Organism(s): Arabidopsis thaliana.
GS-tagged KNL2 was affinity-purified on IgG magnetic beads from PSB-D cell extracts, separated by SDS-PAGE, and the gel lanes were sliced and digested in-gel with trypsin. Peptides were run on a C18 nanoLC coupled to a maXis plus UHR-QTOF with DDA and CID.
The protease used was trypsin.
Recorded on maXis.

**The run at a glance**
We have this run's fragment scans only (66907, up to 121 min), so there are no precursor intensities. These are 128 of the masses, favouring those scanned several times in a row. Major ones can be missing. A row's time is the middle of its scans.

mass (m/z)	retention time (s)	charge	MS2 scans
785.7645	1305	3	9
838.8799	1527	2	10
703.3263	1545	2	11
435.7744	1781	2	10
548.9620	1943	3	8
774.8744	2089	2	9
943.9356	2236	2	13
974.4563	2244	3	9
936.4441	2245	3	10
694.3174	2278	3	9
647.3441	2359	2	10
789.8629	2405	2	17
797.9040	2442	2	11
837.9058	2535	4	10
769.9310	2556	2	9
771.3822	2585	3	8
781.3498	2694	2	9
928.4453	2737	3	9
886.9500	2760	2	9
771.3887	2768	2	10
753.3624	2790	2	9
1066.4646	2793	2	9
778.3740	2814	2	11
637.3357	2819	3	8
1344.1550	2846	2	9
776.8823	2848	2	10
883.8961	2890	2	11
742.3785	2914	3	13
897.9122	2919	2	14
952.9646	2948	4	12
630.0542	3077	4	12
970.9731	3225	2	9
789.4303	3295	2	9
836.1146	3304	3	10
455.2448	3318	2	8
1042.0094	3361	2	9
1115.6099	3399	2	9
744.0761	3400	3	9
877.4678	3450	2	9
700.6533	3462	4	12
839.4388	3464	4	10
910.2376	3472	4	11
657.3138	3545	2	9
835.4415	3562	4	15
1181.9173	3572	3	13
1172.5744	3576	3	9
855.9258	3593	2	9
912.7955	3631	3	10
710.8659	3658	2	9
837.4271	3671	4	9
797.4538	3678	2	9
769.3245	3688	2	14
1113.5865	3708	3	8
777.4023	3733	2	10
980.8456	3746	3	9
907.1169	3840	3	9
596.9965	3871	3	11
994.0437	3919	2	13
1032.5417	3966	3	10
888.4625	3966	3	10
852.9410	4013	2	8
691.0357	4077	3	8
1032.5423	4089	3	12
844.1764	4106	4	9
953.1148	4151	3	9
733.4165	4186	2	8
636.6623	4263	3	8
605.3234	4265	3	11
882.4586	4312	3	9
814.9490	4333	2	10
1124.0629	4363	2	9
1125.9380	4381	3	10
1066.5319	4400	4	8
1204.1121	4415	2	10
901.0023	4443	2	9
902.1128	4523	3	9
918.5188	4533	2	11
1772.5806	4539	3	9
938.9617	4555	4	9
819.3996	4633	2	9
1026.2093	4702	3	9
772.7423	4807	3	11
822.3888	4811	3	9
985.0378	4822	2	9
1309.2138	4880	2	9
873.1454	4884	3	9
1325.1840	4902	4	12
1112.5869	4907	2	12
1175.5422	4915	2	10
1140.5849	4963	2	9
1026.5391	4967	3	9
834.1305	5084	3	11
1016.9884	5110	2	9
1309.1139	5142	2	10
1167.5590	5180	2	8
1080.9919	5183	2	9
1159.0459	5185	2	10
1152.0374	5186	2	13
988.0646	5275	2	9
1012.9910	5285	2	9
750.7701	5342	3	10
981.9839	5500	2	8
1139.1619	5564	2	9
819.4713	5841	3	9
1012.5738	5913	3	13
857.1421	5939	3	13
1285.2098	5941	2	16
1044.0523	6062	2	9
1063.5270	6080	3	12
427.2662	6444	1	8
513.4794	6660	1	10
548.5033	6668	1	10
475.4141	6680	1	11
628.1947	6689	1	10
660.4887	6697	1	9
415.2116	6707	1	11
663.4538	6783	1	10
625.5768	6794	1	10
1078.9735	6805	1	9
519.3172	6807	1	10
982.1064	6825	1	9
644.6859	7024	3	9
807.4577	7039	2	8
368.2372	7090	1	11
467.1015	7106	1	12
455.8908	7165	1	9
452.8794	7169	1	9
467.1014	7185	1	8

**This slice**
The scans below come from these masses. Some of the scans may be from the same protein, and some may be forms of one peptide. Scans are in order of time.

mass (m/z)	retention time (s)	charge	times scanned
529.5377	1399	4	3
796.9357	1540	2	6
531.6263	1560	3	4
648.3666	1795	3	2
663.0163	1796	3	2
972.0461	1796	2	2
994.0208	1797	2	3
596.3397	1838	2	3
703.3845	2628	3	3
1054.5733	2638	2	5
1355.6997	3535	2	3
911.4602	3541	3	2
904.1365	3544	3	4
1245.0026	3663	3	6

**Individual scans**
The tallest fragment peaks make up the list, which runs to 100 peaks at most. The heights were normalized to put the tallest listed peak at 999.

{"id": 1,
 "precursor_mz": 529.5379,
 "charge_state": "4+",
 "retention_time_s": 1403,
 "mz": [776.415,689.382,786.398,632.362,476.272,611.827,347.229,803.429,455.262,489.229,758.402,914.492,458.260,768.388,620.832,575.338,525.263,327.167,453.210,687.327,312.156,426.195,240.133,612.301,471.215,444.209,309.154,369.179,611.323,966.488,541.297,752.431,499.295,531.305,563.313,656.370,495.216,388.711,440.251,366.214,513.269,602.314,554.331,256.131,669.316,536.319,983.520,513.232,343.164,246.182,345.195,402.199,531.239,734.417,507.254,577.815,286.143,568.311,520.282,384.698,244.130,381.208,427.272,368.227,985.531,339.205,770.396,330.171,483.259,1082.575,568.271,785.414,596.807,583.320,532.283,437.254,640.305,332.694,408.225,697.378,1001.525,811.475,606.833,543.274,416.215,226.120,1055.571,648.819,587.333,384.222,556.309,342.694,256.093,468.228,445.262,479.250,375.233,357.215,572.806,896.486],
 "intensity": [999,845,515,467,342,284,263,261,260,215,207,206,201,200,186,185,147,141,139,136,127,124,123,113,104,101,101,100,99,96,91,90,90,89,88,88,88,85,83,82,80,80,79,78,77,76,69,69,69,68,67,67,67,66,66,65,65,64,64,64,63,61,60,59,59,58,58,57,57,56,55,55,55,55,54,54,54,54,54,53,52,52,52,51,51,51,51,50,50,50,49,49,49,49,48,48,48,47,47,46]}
Match: KDGTSPTVKPAASVSGGVETVK (0.99)
From: T1N15.25 (Q9LP61)
What each peak is: y2 at 246.182 | y3 at 347.229 | y4 at 476.272 | y5 at 575.338 | y6 at 632.362 | y7 at 689.382 | y7^2 at 345.195 | y8 at 776.415 | y8^2 at 388.711 | b2 at 244.130 | b4 at 402.199 | b5 at 489.229 | b7 at 687.327 | b8 at 786.398 | b9 at 914.492 | b11 at 1082.575 | b13^2 at 620.832 | y4-18 at 458.260 | y8-18 at 758.402 | y14-18^2 at 656.370 | b2-18 at 226.120 | b5-18 at 471.215 | b6-18 at 568.271 | b7-18 at 669.316 | b8-18 at 768.388 | b8-18^2 at 384.698 | b9-18 at 896.486 | b12-18^2 at 568.311 | b13-18^2 at 611.827 | internal PAA at 240.133 | internal PAAS at 327.167 | internal KPAA at 368.227 | internal PAASVS at 513.269

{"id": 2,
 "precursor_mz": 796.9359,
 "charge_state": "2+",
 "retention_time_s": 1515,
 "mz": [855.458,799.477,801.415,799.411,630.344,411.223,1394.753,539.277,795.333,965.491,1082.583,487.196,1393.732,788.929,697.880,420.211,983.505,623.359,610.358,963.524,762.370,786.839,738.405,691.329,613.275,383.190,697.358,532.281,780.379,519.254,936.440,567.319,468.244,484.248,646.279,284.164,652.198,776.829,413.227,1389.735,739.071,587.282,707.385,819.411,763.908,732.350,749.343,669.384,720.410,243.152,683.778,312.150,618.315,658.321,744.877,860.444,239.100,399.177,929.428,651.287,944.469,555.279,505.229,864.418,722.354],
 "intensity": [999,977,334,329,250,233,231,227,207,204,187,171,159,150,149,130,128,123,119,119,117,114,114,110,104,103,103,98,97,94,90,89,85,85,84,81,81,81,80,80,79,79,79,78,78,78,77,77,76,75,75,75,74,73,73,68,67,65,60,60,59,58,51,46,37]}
Match: AKPDVVQPQPLTN[Deamidated]GK (0.95)
From: T1N15.25 (Q9LP61)
What each peak is: y4 at 420.211 | y6 at 630.344 | y8 at 855.458 | y9 at 983.505 | y10 at 1082.583 | y13 at 1393.732 | b6 at 610.358 | b7 at 738.405 | b9 at 963.524 | b13 at 1389.735 | y9-18 at 965.491 | b7-18 at 720.410 | internal PDVV at 411.223 | internal PDVVQ at 539.277

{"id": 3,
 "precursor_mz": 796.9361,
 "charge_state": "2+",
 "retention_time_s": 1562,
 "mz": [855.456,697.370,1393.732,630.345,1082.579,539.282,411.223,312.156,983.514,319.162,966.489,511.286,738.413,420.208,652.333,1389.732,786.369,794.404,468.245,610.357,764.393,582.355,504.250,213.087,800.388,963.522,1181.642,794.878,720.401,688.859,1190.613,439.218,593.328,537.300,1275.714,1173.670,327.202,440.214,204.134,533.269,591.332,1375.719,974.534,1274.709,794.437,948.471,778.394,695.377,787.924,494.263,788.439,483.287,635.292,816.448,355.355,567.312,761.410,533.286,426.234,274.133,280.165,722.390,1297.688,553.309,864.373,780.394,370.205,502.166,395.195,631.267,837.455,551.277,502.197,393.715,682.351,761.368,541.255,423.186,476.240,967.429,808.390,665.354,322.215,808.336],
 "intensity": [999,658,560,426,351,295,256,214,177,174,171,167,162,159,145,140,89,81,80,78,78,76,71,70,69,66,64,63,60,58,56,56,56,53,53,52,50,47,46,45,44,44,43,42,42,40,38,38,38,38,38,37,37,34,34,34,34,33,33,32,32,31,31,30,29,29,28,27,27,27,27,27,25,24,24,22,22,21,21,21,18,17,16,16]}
Same precursor as scan 2. The peaks in common include scan 2's b9, b13, y4, y6, y8, y9, y10 and y13.
Match: AKPDVVQPQPLTN[Deamidated]GK (0.99)
From: T1N15.25 (Q9LP61)
What each peak is: y2 at 204.134 | y3 at 319.162 | y4 at 420.208 | y5 at 533.286 | y6 at 630.345 | y8 at 855.456 | y9 at 983.514 | y10 at 1082.579 | y11 at 1181.642 | y11^2 at 591.332 | y13 at 1393.732 | y13^2 at 697.370 | y14^2 at 761.410 | b5 at 511.286 | b6 at 610.357 | b7 at 738.413 | b9 at 963.522 | b11 at 1173.670 | b12 at 1274.709 | b13 at 1389.732 | b13^2 at 695.377 | y8-18 at 837.455 | y9-17 at 966.489 | y13-18 at 1375.719 | y13-17^2 at 688.859 | b3-17 at 280.165 | b4-17 at 395.195 | b5-17 at 494.263 | b6-17 at 593.328 | b7-18 at 720.401 | precursor-18^2 at 787.924 | internal PD at 213.087 | internal PDV at 312.156 | internal VVQ at 327.202 | internal PDVV at 411.223 | internal PQPLT at 537.300 | internal PDVVQ at 539.282 | internal PQPLTN[Deamidated] at 652.333 | b12 iso1 at 1275.714

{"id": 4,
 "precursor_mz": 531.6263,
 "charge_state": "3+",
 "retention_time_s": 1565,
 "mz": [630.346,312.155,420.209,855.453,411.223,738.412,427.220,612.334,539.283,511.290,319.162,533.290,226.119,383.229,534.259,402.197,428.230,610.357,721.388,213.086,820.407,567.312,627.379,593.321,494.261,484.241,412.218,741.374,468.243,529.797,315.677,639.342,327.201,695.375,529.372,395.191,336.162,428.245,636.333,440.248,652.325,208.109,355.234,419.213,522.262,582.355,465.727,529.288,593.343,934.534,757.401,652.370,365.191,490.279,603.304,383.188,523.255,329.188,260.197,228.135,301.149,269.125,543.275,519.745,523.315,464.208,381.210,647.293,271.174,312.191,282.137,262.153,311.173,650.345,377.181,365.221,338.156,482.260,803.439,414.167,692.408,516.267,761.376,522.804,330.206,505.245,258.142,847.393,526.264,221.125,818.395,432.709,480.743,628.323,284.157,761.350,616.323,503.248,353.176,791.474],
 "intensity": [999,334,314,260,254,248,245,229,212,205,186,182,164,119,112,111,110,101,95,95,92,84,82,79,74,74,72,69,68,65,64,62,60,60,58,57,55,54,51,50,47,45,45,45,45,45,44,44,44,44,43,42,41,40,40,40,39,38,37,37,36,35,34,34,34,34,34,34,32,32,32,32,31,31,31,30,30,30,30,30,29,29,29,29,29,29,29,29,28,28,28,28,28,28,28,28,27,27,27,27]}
Same neutral mass as scan 2, at another charge. The peaks in common include that scan's b6, b7, y4, y6 and y8.
Match: AKPDVVQPQPLTN[Deamidated]GK (0.98)
From: T1N15.25 (Q9LP61)
What each peak is: y3 at 319.162 | y4 at 420.209 | y5 at 533.290 | y6 at 630.346 | y6^2 at 315.677 | y8 at 855.453 | y8^2 at 428.230 | b4 at 412.218 | b5 at 511.290 | b6 at 610.357 | b7 at 738.412 | b9^2 at 482.260 | b13^2 at 695.375 | y3-18 at 301.149 | y4-18 at 402.197 | y5-17 at 516.267 | y5-18^2 at 258.142 | y6-18 at 612.334 | y7-17 at 741.374 | b4-17 at 395.191 | b5-17 at 494.261 | b6-17 at 593.321 | b7-17 at 721.388 | internal PD at 213.086 | internal QP at 226.119 | internal VQ at 228.135 | internal PDV at 312.155 | internal PLT at 312.191 | internal VVQ at 327.201 | internal PDVV at 411.223 | internal PLTN[Deamidated] at 427.220 | internal KPDV at 440.248 | internal PLTN[Deamidated]G at 484.241 | internal PDVVQ at 539.283 | internal PDVVQP at 636.333

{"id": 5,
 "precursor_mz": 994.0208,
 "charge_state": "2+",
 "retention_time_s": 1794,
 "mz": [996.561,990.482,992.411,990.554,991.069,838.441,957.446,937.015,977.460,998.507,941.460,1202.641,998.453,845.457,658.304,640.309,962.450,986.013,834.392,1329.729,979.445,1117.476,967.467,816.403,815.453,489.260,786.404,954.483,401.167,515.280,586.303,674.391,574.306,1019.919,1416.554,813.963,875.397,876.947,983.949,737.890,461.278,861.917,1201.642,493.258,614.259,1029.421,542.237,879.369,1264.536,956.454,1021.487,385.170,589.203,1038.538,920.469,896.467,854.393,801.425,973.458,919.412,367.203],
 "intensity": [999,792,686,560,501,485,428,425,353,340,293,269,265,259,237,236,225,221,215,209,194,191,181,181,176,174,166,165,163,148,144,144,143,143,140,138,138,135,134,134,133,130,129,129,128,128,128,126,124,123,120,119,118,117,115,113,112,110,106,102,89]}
Against scan 1, this peptide measures about 128.10 Da lighter. Shifted by that mass: scan 1's b8 to 658.304 (b7 here), b9 to 786.404 (b8 here), b11 to 954.483 (b10 here).
Match: DGTSPTVKPAASVSGGVETVK (0.60)
From: T1N15.25 (Q9LP61), if the peptide is right
What each peak is: y13 at 1201.642 | y14 at 1329.729 | y17^2 at 813.963 | b7 at 658.304 | b8 at 786.404 | b10 at 954.483

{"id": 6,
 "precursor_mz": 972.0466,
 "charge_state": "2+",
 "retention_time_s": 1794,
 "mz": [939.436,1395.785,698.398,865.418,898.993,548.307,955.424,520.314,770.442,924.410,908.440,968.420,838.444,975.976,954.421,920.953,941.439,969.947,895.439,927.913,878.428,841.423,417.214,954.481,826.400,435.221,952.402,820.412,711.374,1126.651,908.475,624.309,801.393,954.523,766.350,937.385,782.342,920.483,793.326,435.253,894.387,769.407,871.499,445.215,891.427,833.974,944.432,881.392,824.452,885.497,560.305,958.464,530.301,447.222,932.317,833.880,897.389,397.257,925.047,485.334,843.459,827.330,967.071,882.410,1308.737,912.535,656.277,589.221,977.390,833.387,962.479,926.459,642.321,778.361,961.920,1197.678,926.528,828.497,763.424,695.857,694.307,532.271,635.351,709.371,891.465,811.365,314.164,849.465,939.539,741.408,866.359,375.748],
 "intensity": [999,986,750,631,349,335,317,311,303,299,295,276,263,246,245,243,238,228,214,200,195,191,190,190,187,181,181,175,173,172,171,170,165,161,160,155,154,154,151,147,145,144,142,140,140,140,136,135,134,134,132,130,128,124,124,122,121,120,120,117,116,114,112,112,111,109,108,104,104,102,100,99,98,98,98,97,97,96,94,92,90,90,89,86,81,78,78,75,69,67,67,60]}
Match: IYTGIPTAHGALLTHHLK (0.99)
From: T1N15.25 (Q9LP61)
What each peak is: y3 at 397.257 | y10 at 1126.651 | y11 at 1197.678 | y13 at 1395.785 | y13^2 at 698.398 | y16^2 at 833.974 | b4 at 435.221 | b5 at 548.307 | b13 at 1308.737 | b17^2 at 898.993 | b4-18 at 417.214 | b5-18 at 530.301 | a5 at 520.314

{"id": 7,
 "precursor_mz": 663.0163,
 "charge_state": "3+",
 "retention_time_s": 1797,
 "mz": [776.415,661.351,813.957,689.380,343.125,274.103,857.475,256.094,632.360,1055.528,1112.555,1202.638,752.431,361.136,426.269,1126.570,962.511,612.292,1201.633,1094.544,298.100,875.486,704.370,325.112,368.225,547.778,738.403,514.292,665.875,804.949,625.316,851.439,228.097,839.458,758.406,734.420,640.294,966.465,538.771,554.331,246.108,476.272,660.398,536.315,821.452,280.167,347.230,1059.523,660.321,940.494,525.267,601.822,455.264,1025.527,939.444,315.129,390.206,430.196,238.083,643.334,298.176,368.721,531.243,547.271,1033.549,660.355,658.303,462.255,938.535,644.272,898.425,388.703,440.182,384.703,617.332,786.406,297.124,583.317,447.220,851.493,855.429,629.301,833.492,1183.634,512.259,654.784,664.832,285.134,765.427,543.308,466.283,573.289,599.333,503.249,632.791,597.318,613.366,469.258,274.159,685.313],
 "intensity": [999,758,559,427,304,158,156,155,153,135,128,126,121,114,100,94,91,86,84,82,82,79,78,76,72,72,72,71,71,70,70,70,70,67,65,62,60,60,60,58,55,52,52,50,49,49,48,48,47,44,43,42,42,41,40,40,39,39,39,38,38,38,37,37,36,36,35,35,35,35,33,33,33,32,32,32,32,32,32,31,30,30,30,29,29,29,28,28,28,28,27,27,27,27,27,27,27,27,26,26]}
Relative to scan 1, the neutral mass is about 128.10 Da lighter. Shared peaks include scan 1's y3, y4, y6, y7 and y8. Shifted by that mass: scan 1's b4 to 274.103 (b3 here), b5 to 361.136 (b4 here), b8 to 658.303 (b7 here), b9 to 786.406 (b8 here).
Match: DGTSPTVKPAASVSGGVETVK (0.99)
From: T1N15.25 (Q9LP61)
What each peak is: y3 at 347.230 | y4 at 476.272 | y6 at 632.360 | y7 at 689.380 | y8 at 776.415 | y9 at 875.486 | y10 at 962.511 | y11 at 1033.549 | y13 at 1201.633 | y16^2 at 765.427 | y17^2 at 813.957 | y18^2 at 857.475 | b3 at 274.103 | b4 at 361.136 | b7 at 658.303 | b8 at 786.406 | b11 at 1025.527 | b12 at 1112.555 | y8-18 at 758.406 | y13-18 at 1183.634 | y17-18^2 at 804.949 | b3-18 at 256.094 | b4-18 at 343.125 | b5-18 at 440.182 | b7-18 at 640.294 | b8-18^2 at 384.703 | b12-18 at 1094.544 | b12-18^2 at 547.778 | b13-18^2 at 597.318 | a3 at 246.108 | internal PTV-18 at 280.167 | internal PTV at 298.176 | internal PTVK at 426.269

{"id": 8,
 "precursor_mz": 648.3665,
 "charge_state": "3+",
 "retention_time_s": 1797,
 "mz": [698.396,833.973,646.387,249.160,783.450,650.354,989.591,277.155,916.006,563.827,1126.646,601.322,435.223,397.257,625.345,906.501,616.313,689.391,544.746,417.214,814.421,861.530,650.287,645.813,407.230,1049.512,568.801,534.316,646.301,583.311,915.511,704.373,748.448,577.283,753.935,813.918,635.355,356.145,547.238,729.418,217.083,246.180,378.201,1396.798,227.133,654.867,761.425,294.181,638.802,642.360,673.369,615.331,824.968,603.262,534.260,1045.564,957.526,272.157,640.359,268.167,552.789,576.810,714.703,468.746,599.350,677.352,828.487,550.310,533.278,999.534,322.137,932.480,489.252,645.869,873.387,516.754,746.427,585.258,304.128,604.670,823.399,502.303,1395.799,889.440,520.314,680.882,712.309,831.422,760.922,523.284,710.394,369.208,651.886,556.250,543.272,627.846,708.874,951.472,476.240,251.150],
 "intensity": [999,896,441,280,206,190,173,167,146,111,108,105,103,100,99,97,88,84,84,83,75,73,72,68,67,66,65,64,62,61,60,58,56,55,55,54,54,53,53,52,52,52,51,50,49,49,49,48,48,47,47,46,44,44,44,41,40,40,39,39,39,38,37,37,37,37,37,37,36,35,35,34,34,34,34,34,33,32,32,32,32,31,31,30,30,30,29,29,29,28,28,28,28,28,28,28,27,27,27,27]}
The same neutral mass as scan 6, in a different charge state and at about the same time. Shared peaks include scan 6's b4, y3, y10, y13, y13^2 and y16^2.
Match: IYTGIPTAHGALLTHHLK (0.99)
From: T1N15.25 (Q9LP61)
What each peak is: y3 at 397.257 | y4 at 534.316 | y5 at 635.355 | y6 at 748.448 | y7 at 861.530 | y9 at 989.591 | y10 at 1126.646 | y10^2 at 563.827 | y11^2 at 599.350 | y13 at 1395.799 | y13^2 at 698.396 | y15^2 at 783.450 | y16^2 at 833.973 | y17^2 at 915.511 | b2 at 277.155 | b3 at 378.201 | b4 at 435.223 | b13^2 at 654.867 | y13-18^2 at 689.391 | y14-17^2 at 746.427 | y16-18^2 at 824.968 | y17-18^2 at 906.501 | b4-18 at 417.214 | b9-18^2 at 468.746 | b13-18^2 at 645.869 | a2 at 249.160 | a4 at 407.230 | precursor-18^3 at 642.360 | internal HL at 251.150 | internal GIP at 268.167 | y13 iso1 at 1396.798

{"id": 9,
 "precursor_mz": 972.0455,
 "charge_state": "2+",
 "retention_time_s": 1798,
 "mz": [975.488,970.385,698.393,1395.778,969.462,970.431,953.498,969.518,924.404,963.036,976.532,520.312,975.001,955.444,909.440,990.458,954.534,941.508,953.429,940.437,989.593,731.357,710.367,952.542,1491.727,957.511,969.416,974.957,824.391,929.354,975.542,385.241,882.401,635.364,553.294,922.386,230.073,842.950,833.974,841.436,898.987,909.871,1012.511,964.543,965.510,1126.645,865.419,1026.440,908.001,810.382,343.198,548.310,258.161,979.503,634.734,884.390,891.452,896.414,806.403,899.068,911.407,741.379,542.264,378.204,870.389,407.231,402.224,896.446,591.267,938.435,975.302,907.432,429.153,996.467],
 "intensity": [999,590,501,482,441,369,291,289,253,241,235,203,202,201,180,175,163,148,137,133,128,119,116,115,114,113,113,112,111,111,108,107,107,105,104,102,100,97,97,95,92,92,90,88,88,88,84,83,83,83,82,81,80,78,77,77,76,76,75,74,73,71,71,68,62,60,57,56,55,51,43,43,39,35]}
The same neutral mass as scan 8, at another charge and at about the same time. Shared peaks include that scan's b3, y5, y9, y10, y13, y13^2 and y16^2.
Match: IYTGIPTAHGALLTHHLK (0.90)
From: T1N15.25 (Q9LP61)
What each peak is: y5 at 635.364 | y9 at 989.593 | y10 at 1126.645 | y13 at 1395.778 | y13^2 at 698.393 | y16^2 at 833.974 | b3 at 378.204 | b5 at 548.310 | b17^2 at 898.987 | a5 at 520.312 | precursor-18^2 at 963.036

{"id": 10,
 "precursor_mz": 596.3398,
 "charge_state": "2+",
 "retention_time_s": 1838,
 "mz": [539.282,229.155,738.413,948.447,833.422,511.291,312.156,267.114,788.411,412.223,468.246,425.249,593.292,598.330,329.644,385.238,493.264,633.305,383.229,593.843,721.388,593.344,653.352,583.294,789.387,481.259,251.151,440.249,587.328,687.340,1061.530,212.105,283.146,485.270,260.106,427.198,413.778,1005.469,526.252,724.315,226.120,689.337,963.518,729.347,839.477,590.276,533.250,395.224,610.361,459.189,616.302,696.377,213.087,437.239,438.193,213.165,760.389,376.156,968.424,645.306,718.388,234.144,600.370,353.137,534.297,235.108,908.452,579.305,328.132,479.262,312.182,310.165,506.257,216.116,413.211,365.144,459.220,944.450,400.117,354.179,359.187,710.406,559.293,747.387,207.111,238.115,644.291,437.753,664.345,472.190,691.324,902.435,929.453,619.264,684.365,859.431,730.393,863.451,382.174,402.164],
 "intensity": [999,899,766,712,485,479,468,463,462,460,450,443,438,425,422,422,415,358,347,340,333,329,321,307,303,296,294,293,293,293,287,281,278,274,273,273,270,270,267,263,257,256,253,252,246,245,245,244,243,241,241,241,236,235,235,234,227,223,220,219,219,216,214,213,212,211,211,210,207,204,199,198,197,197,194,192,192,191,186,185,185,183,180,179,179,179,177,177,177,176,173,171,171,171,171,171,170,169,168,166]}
Compared with scan 4, this peptide measures about 401.19 Da lighter. Shared peaks include scan 4's b4, b5, b6 and b7. Moved by the same mass: scan 4's y6 to 229.155 (y2 here).
Match: AKPDVVQPQPL (0.70)
From: T1N15.25 (Q9LP61), if the peptide is right
What each peak is: y2 at 229.155 | b4 at 412.223 | b5 at 511.291 | b6 at 610.361 | b7 at 738.413 | b9 at 963.518 | y4-17 at 437.239 | b7-17 at 721.388 | precursor-18^2 at 587.328

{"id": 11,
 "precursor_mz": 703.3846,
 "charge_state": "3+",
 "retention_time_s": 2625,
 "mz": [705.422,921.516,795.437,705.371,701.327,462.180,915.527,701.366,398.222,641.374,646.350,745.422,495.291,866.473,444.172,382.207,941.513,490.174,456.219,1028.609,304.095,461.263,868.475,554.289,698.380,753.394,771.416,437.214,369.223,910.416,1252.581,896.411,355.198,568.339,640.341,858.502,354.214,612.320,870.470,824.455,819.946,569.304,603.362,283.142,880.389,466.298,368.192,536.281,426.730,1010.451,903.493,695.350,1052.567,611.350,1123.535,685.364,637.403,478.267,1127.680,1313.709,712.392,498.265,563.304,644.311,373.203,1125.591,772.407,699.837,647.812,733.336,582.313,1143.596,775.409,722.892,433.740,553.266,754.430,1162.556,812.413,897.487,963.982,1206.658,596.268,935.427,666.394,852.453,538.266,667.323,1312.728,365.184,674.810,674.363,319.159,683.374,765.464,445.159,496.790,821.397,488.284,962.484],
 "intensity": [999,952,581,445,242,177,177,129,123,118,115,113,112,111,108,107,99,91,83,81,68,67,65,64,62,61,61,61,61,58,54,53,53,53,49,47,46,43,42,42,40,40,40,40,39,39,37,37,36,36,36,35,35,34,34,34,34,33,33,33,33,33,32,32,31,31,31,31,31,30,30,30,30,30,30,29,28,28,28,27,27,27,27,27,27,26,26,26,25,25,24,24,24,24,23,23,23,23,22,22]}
Match: LASTPPPPPPTSVAPSLEPPR (0.99)
From: T1N15.25 (Q9LP61)
What each peak is: y3 at 369.223 | y4 at 498.265 | y5 at 611.350 | y6 at 698.380 | y7 at 795.437 | y7^2 at 398.222 | y8 at 866.473 | y8^2 at 433.740 | y10 at 1052.567 | y13^2 at 674.363 | y14^2 at 722.892 | y15^2 at 771.416 | y16^2 at 819.946 | y17^2 at 868.475 | b4 at 373.203 | b12 at 1143.596 | b14 at 1313.709 | b4-18 at 355.198 | b7-18 at 646.350 | b12-18 at 1125.591

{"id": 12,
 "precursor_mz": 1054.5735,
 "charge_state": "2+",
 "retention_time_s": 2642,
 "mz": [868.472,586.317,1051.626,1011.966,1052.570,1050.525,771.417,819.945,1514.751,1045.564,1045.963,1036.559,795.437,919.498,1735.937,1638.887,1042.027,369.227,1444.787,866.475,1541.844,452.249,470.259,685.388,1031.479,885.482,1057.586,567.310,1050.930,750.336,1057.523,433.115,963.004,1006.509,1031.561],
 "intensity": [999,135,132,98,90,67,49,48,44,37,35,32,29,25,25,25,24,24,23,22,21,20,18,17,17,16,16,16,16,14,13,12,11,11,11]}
The same neutral mass as scan 11, at another charge and at about the same time. Shared peaks include that scan's y3, y7, y8, y10, y15^2, y16^2 and y17^2.
Match: LASTPPPPPPTSVAPSLEPPR (0.90)
From: T1N15.25 (Q9LP61)
What each peak is: y3 at 369.227 | y7 at 795.437 | y8 at 866.475 | y10 at 1052.570 | y14 at 1444.787 | y15 at 1541.844 | y15^2 at 771.417 | y16 at 1638.887 | y16^2 at 819.945 | y17 at 1735.937 | y17^2 at 868.472 | b5 at 470.259 | b6 at 567.310 | b5-18 at 452.249 | precursor-18^2 at 1045.564

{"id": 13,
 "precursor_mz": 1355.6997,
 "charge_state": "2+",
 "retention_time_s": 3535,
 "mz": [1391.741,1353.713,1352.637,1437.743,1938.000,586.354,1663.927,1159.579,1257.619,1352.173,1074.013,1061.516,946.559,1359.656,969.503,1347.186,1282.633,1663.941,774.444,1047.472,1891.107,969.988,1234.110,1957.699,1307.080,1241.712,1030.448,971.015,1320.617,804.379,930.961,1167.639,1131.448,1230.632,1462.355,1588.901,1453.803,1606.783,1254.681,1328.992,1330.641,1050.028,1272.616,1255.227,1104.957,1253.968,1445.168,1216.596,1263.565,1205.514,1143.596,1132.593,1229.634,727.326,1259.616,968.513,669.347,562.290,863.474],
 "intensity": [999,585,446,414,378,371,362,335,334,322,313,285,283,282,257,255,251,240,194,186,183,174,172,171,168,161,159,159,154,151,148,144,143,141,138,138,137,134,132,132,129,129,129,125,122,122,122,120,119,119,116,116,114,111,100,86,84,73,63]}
Match: SDFIVNENQPLPDPVLASSTPQTIK (0.90)
From: T1N15.25 (Q9LP61)
What each peak is: y5 at 586.354 | y7 at 774.444 | y12 at 1241.712 | y14 at 1453.803 | y16 at 1663.927 | y23^2 at 1254.681 | b5 at 562.290 | b9 at 1047.472 | b11 at 1257.619 | b9-17 at 1030.448 | precursor-17^2 at 1347.186

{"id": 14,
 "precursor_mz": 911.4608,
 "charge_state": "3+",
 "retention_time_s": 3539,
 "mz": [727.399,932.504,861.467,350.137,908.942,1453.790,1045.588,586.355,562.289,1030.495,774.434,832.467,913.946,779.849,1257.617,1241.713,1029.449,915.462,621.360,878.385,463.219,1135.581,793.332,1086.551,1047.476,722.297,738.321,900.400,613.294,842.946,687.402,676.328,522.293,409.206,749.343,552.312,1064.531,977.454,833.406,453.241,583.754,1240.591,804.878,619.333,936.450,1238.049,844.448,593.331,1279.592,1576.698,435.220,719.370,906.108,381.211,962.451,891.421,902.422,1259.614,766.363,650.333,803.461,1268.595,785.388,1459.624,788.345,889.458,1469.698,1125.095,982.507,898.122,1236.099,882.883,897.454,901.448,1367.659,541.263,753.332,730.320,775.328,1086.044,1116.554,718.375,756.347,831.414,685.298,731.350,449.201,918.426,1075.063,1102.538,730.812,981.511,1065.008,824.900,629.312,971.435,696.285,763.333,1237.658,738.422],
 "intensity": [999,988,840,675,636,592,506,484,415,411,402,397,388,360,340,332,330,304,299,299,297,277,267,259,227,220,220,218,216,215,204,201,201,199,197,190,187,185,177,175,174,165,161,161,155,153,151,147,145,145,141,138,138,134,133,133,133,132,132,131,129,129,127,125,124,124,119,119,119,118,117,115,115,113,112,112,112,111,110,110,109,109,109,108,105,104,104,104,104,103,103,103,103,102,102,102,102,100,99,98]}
Against scan 13, this peptide measures about 21.98 Da heavier. Shared peaks include that scan's b5, y5, y7, y12 and y14. Moved by the same mass: scan 13's b11 to 1279.592.
Match: SDFIVNENQPLPDPVLASSTPQTIK, carrying a sodium ion in place of a proton (+21.982 Da) at an undetermined site (0.90)
From: T1N15.25 (Q9LP61)
What each peak is: y5 at 586.355 | y6 at 687.402 | y7 at 774.434 | y8 at 861.467 | y9 at 932.504 | y10 at 1045.588 | y12 at 1241.713 | y12^2 at 621.360 | y14 at 1453.790 | y14^2 at 727.399 | y16^2 at 832.467 | y20^2 at 1086.044 | y21^2 at 1135.581 | b3 at 350.137 | b4 at 463.219 | b5 at 562.289 | b6 at 676.328 | b11 at 1279.592 | y8-17 at 844.448 | internal PDPV at 409.206 | internal PDPVL at 522.293 | internal PDPVLA at 593.331 | y20^2 iso1 at 1086.551

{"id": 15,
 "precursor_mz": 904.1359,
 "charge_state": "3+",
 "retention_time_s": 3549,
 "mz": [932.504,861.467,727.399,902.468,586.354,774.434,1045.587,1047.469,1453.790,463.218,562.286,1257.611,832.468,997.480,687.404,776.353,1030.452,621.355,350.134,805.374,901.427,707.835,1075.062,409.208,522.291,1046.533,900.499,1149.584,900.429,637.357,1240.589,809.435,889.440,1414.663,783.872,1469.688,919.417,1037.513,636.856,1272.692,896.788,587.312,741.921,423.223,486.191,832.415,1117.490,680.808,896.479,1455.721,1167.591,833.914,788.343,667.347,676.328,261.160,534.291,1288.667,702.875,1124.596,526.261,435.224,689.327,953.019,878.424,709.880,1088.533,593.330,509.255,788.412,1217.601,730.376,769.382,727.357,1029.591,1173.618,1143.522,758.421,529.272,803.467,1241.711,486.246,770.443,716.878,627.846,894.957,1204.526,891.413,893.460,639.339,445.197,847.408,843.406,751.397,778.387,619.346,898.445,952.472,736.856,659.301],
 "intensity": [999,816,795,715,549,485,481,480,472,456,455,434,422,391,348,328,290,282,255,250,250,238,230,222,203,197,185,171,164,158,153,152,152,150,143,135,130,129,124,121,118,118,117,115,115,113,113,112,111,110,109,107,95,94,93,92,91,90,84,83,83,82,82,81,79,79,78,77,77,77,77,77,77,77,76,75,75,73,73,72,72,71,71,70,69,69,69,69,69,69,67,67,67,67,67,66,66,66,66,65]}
The same neutral mass as scan 13, in a different charge state and at about the same time. The peaks in common include scan 13's b5, b9, b11, y5, y7, y12 and y14.
Match: SDFIVNENQPLPDPVLASSTPQTIK (0.99)
From: T1N15.25 (Q9LP61)
What each peak is: y5 at 586.354 | y6 at 687.404 | y7 at 774.434 | y8 at 861.467 | y9 at 932.504 | y10 at 1045.587 | y12 at 1241.711 | y12^2 at 621.355 | y14 at 1453.790 | y14^2 at 727.399 | y16^2 at 832.468 | y20^2 at 1075.062 | y21^2 at 1124.596 | b3 at 350.134 | b4 at 463.218 | b5 at 562.286 | b6 at 676.328 | b7 at 805.374 | b8 at 919.417 | b9 at 1047.469 | b11 at 1257.611 | b13 at 1469.688 | b6-17 at 659.301 | b7-17 at 788.343 | b9-17 at 1030.452 | b11-17 at 1240.589 | a4 at 435.224 | a5 at 534.291 | internal FI at 261.160 | internal PDPV at 409.208 | internal PLPD at 423.223 | internal NENQ at 486.191 | internal PDPVL at 522.291 | internal PDPVLA at 593.330 | internal PLPDPV at 619.346
Further peaks fit a co-eluting peptide: STIGGQILFLSGQVDDR (2+, m/z 903.47): b8 at 770.443 | y7 at 776.353 | y8 at 889.440 | y10 at 1149.584

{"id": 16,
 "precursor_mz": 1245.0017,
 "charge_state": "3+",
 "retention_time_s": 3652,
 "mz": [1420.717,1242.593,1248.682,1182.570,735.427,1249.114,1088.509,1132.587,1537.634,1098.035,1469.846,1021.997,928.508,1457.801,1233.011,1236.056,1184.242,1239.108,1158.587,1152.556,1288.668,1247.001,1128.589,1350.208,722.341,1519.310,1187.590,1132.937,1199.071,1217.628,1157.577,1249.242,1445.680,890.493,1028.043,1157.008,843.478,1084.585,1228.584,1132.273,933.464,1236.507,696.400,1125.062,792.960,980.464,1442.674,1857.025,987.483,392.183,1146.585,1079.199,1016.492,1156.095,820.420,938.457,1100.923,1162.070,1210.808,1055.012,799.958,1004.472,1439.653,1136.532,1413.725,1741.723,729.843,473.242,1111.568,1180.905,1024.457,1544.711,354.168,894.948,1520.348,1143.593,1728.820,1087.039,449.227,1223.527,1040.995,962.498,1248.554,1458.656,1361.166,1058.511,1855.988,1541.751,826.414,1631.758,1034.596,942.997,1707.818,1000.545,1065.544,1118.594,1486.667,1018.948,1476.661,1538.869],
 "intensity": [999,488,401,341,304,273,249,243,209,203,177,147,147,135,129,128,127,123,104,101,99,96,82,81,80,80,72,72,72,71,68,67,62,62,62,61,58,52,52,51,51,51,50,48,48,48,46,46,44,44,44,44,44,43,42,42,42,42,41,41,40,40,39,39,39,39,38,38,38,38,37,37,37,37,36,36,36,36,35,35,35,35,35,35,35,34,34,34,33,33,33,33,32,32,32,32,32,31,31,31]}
Match: LTWEQSELPVSRPEEIQIQPPQLPLQPQQPVK (0.60)
From: T1N15.25 (Q9LP61), if the peptide is right
What each peak is: y6 at 696.400 | y9 at 1034.596 | y13 at 1469.846 | y13^2 at 735.427 | b8 at 987.483 | b19^2 at 1132.587 | b23^2 at 1350.208 | b26^2 at 1519.310

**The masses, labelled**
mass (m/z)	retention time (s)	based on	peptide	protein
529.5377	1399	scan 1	KDGTSPTVKPAASVSGGVETVK	T1N15.25 (Q9LP61)
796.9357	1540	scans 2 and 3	AKPDVVQPQPLTN[Deamidated]GK	T1N15.25 (Q9LP61)
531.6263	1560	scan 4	AKPDVVQPQPLTN[Deamidated]GK	T1N15.25 (Q9LP61)
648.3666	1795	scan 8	IYTGIPTAHGALLTHHLK	T1N15.25 (Q9LP61)
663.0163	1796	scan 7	DGTSPTVKPAASVSGGVETVK	T1N15.25 (Q9LP61)
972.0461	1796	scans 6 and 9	IYTGIPTAHGALLTHHLK	T1N15.25 (Q9LP61)
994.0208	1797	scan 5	DGTSPTVKPAASVSGGVETVK (uncertain)	T1N15.25 (Q9LP61), if the peptide is right
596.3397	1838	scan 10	AKPDVVQPQPL (uncertain)	T1N15.25 (Q9LP61), if the peptide is right
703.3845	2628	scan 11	LASTPPPPPPTSVAPSLEPPR	T1N15.25 (Q9LP61)
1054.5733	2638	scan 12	LASTPPPPPPTSVAPSLEPPR	T1N15.25 (Q9LP61)
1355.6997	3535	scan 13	SDFIVNENQPLPDPVLASSTPQTIK	T1N15.25 (Q9LP61)
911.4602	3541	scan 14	SDFIVNENQPLPDPVLASSTPQTIK with a sodium ion in place of a proton (+21.982 Da); the site is not settled	T1N15.25 (Q9LP61)
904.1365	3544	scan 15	SDFIVNENQPLPDPVLASSTPQTIK	T1N15.25 (Q9LP61)
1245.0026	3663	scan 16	LTWEQSELPVSRPEEIQIQPPQLPLQPQQPVK (uncertain)	T1N15.25 (Q9LP61), if the peptide is right

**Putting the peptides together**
- Scans 1, 2, 3, 4, 6, 7, 8, 9, 11, 12, 13, 14 and 15: 6 peptides of T1N15.25 (Q9LP61). These scans cover residues 222-239, 256-301, 310-324 and 364-385 of its 594 residues. Scans 5, 10 and 16 may belong here too.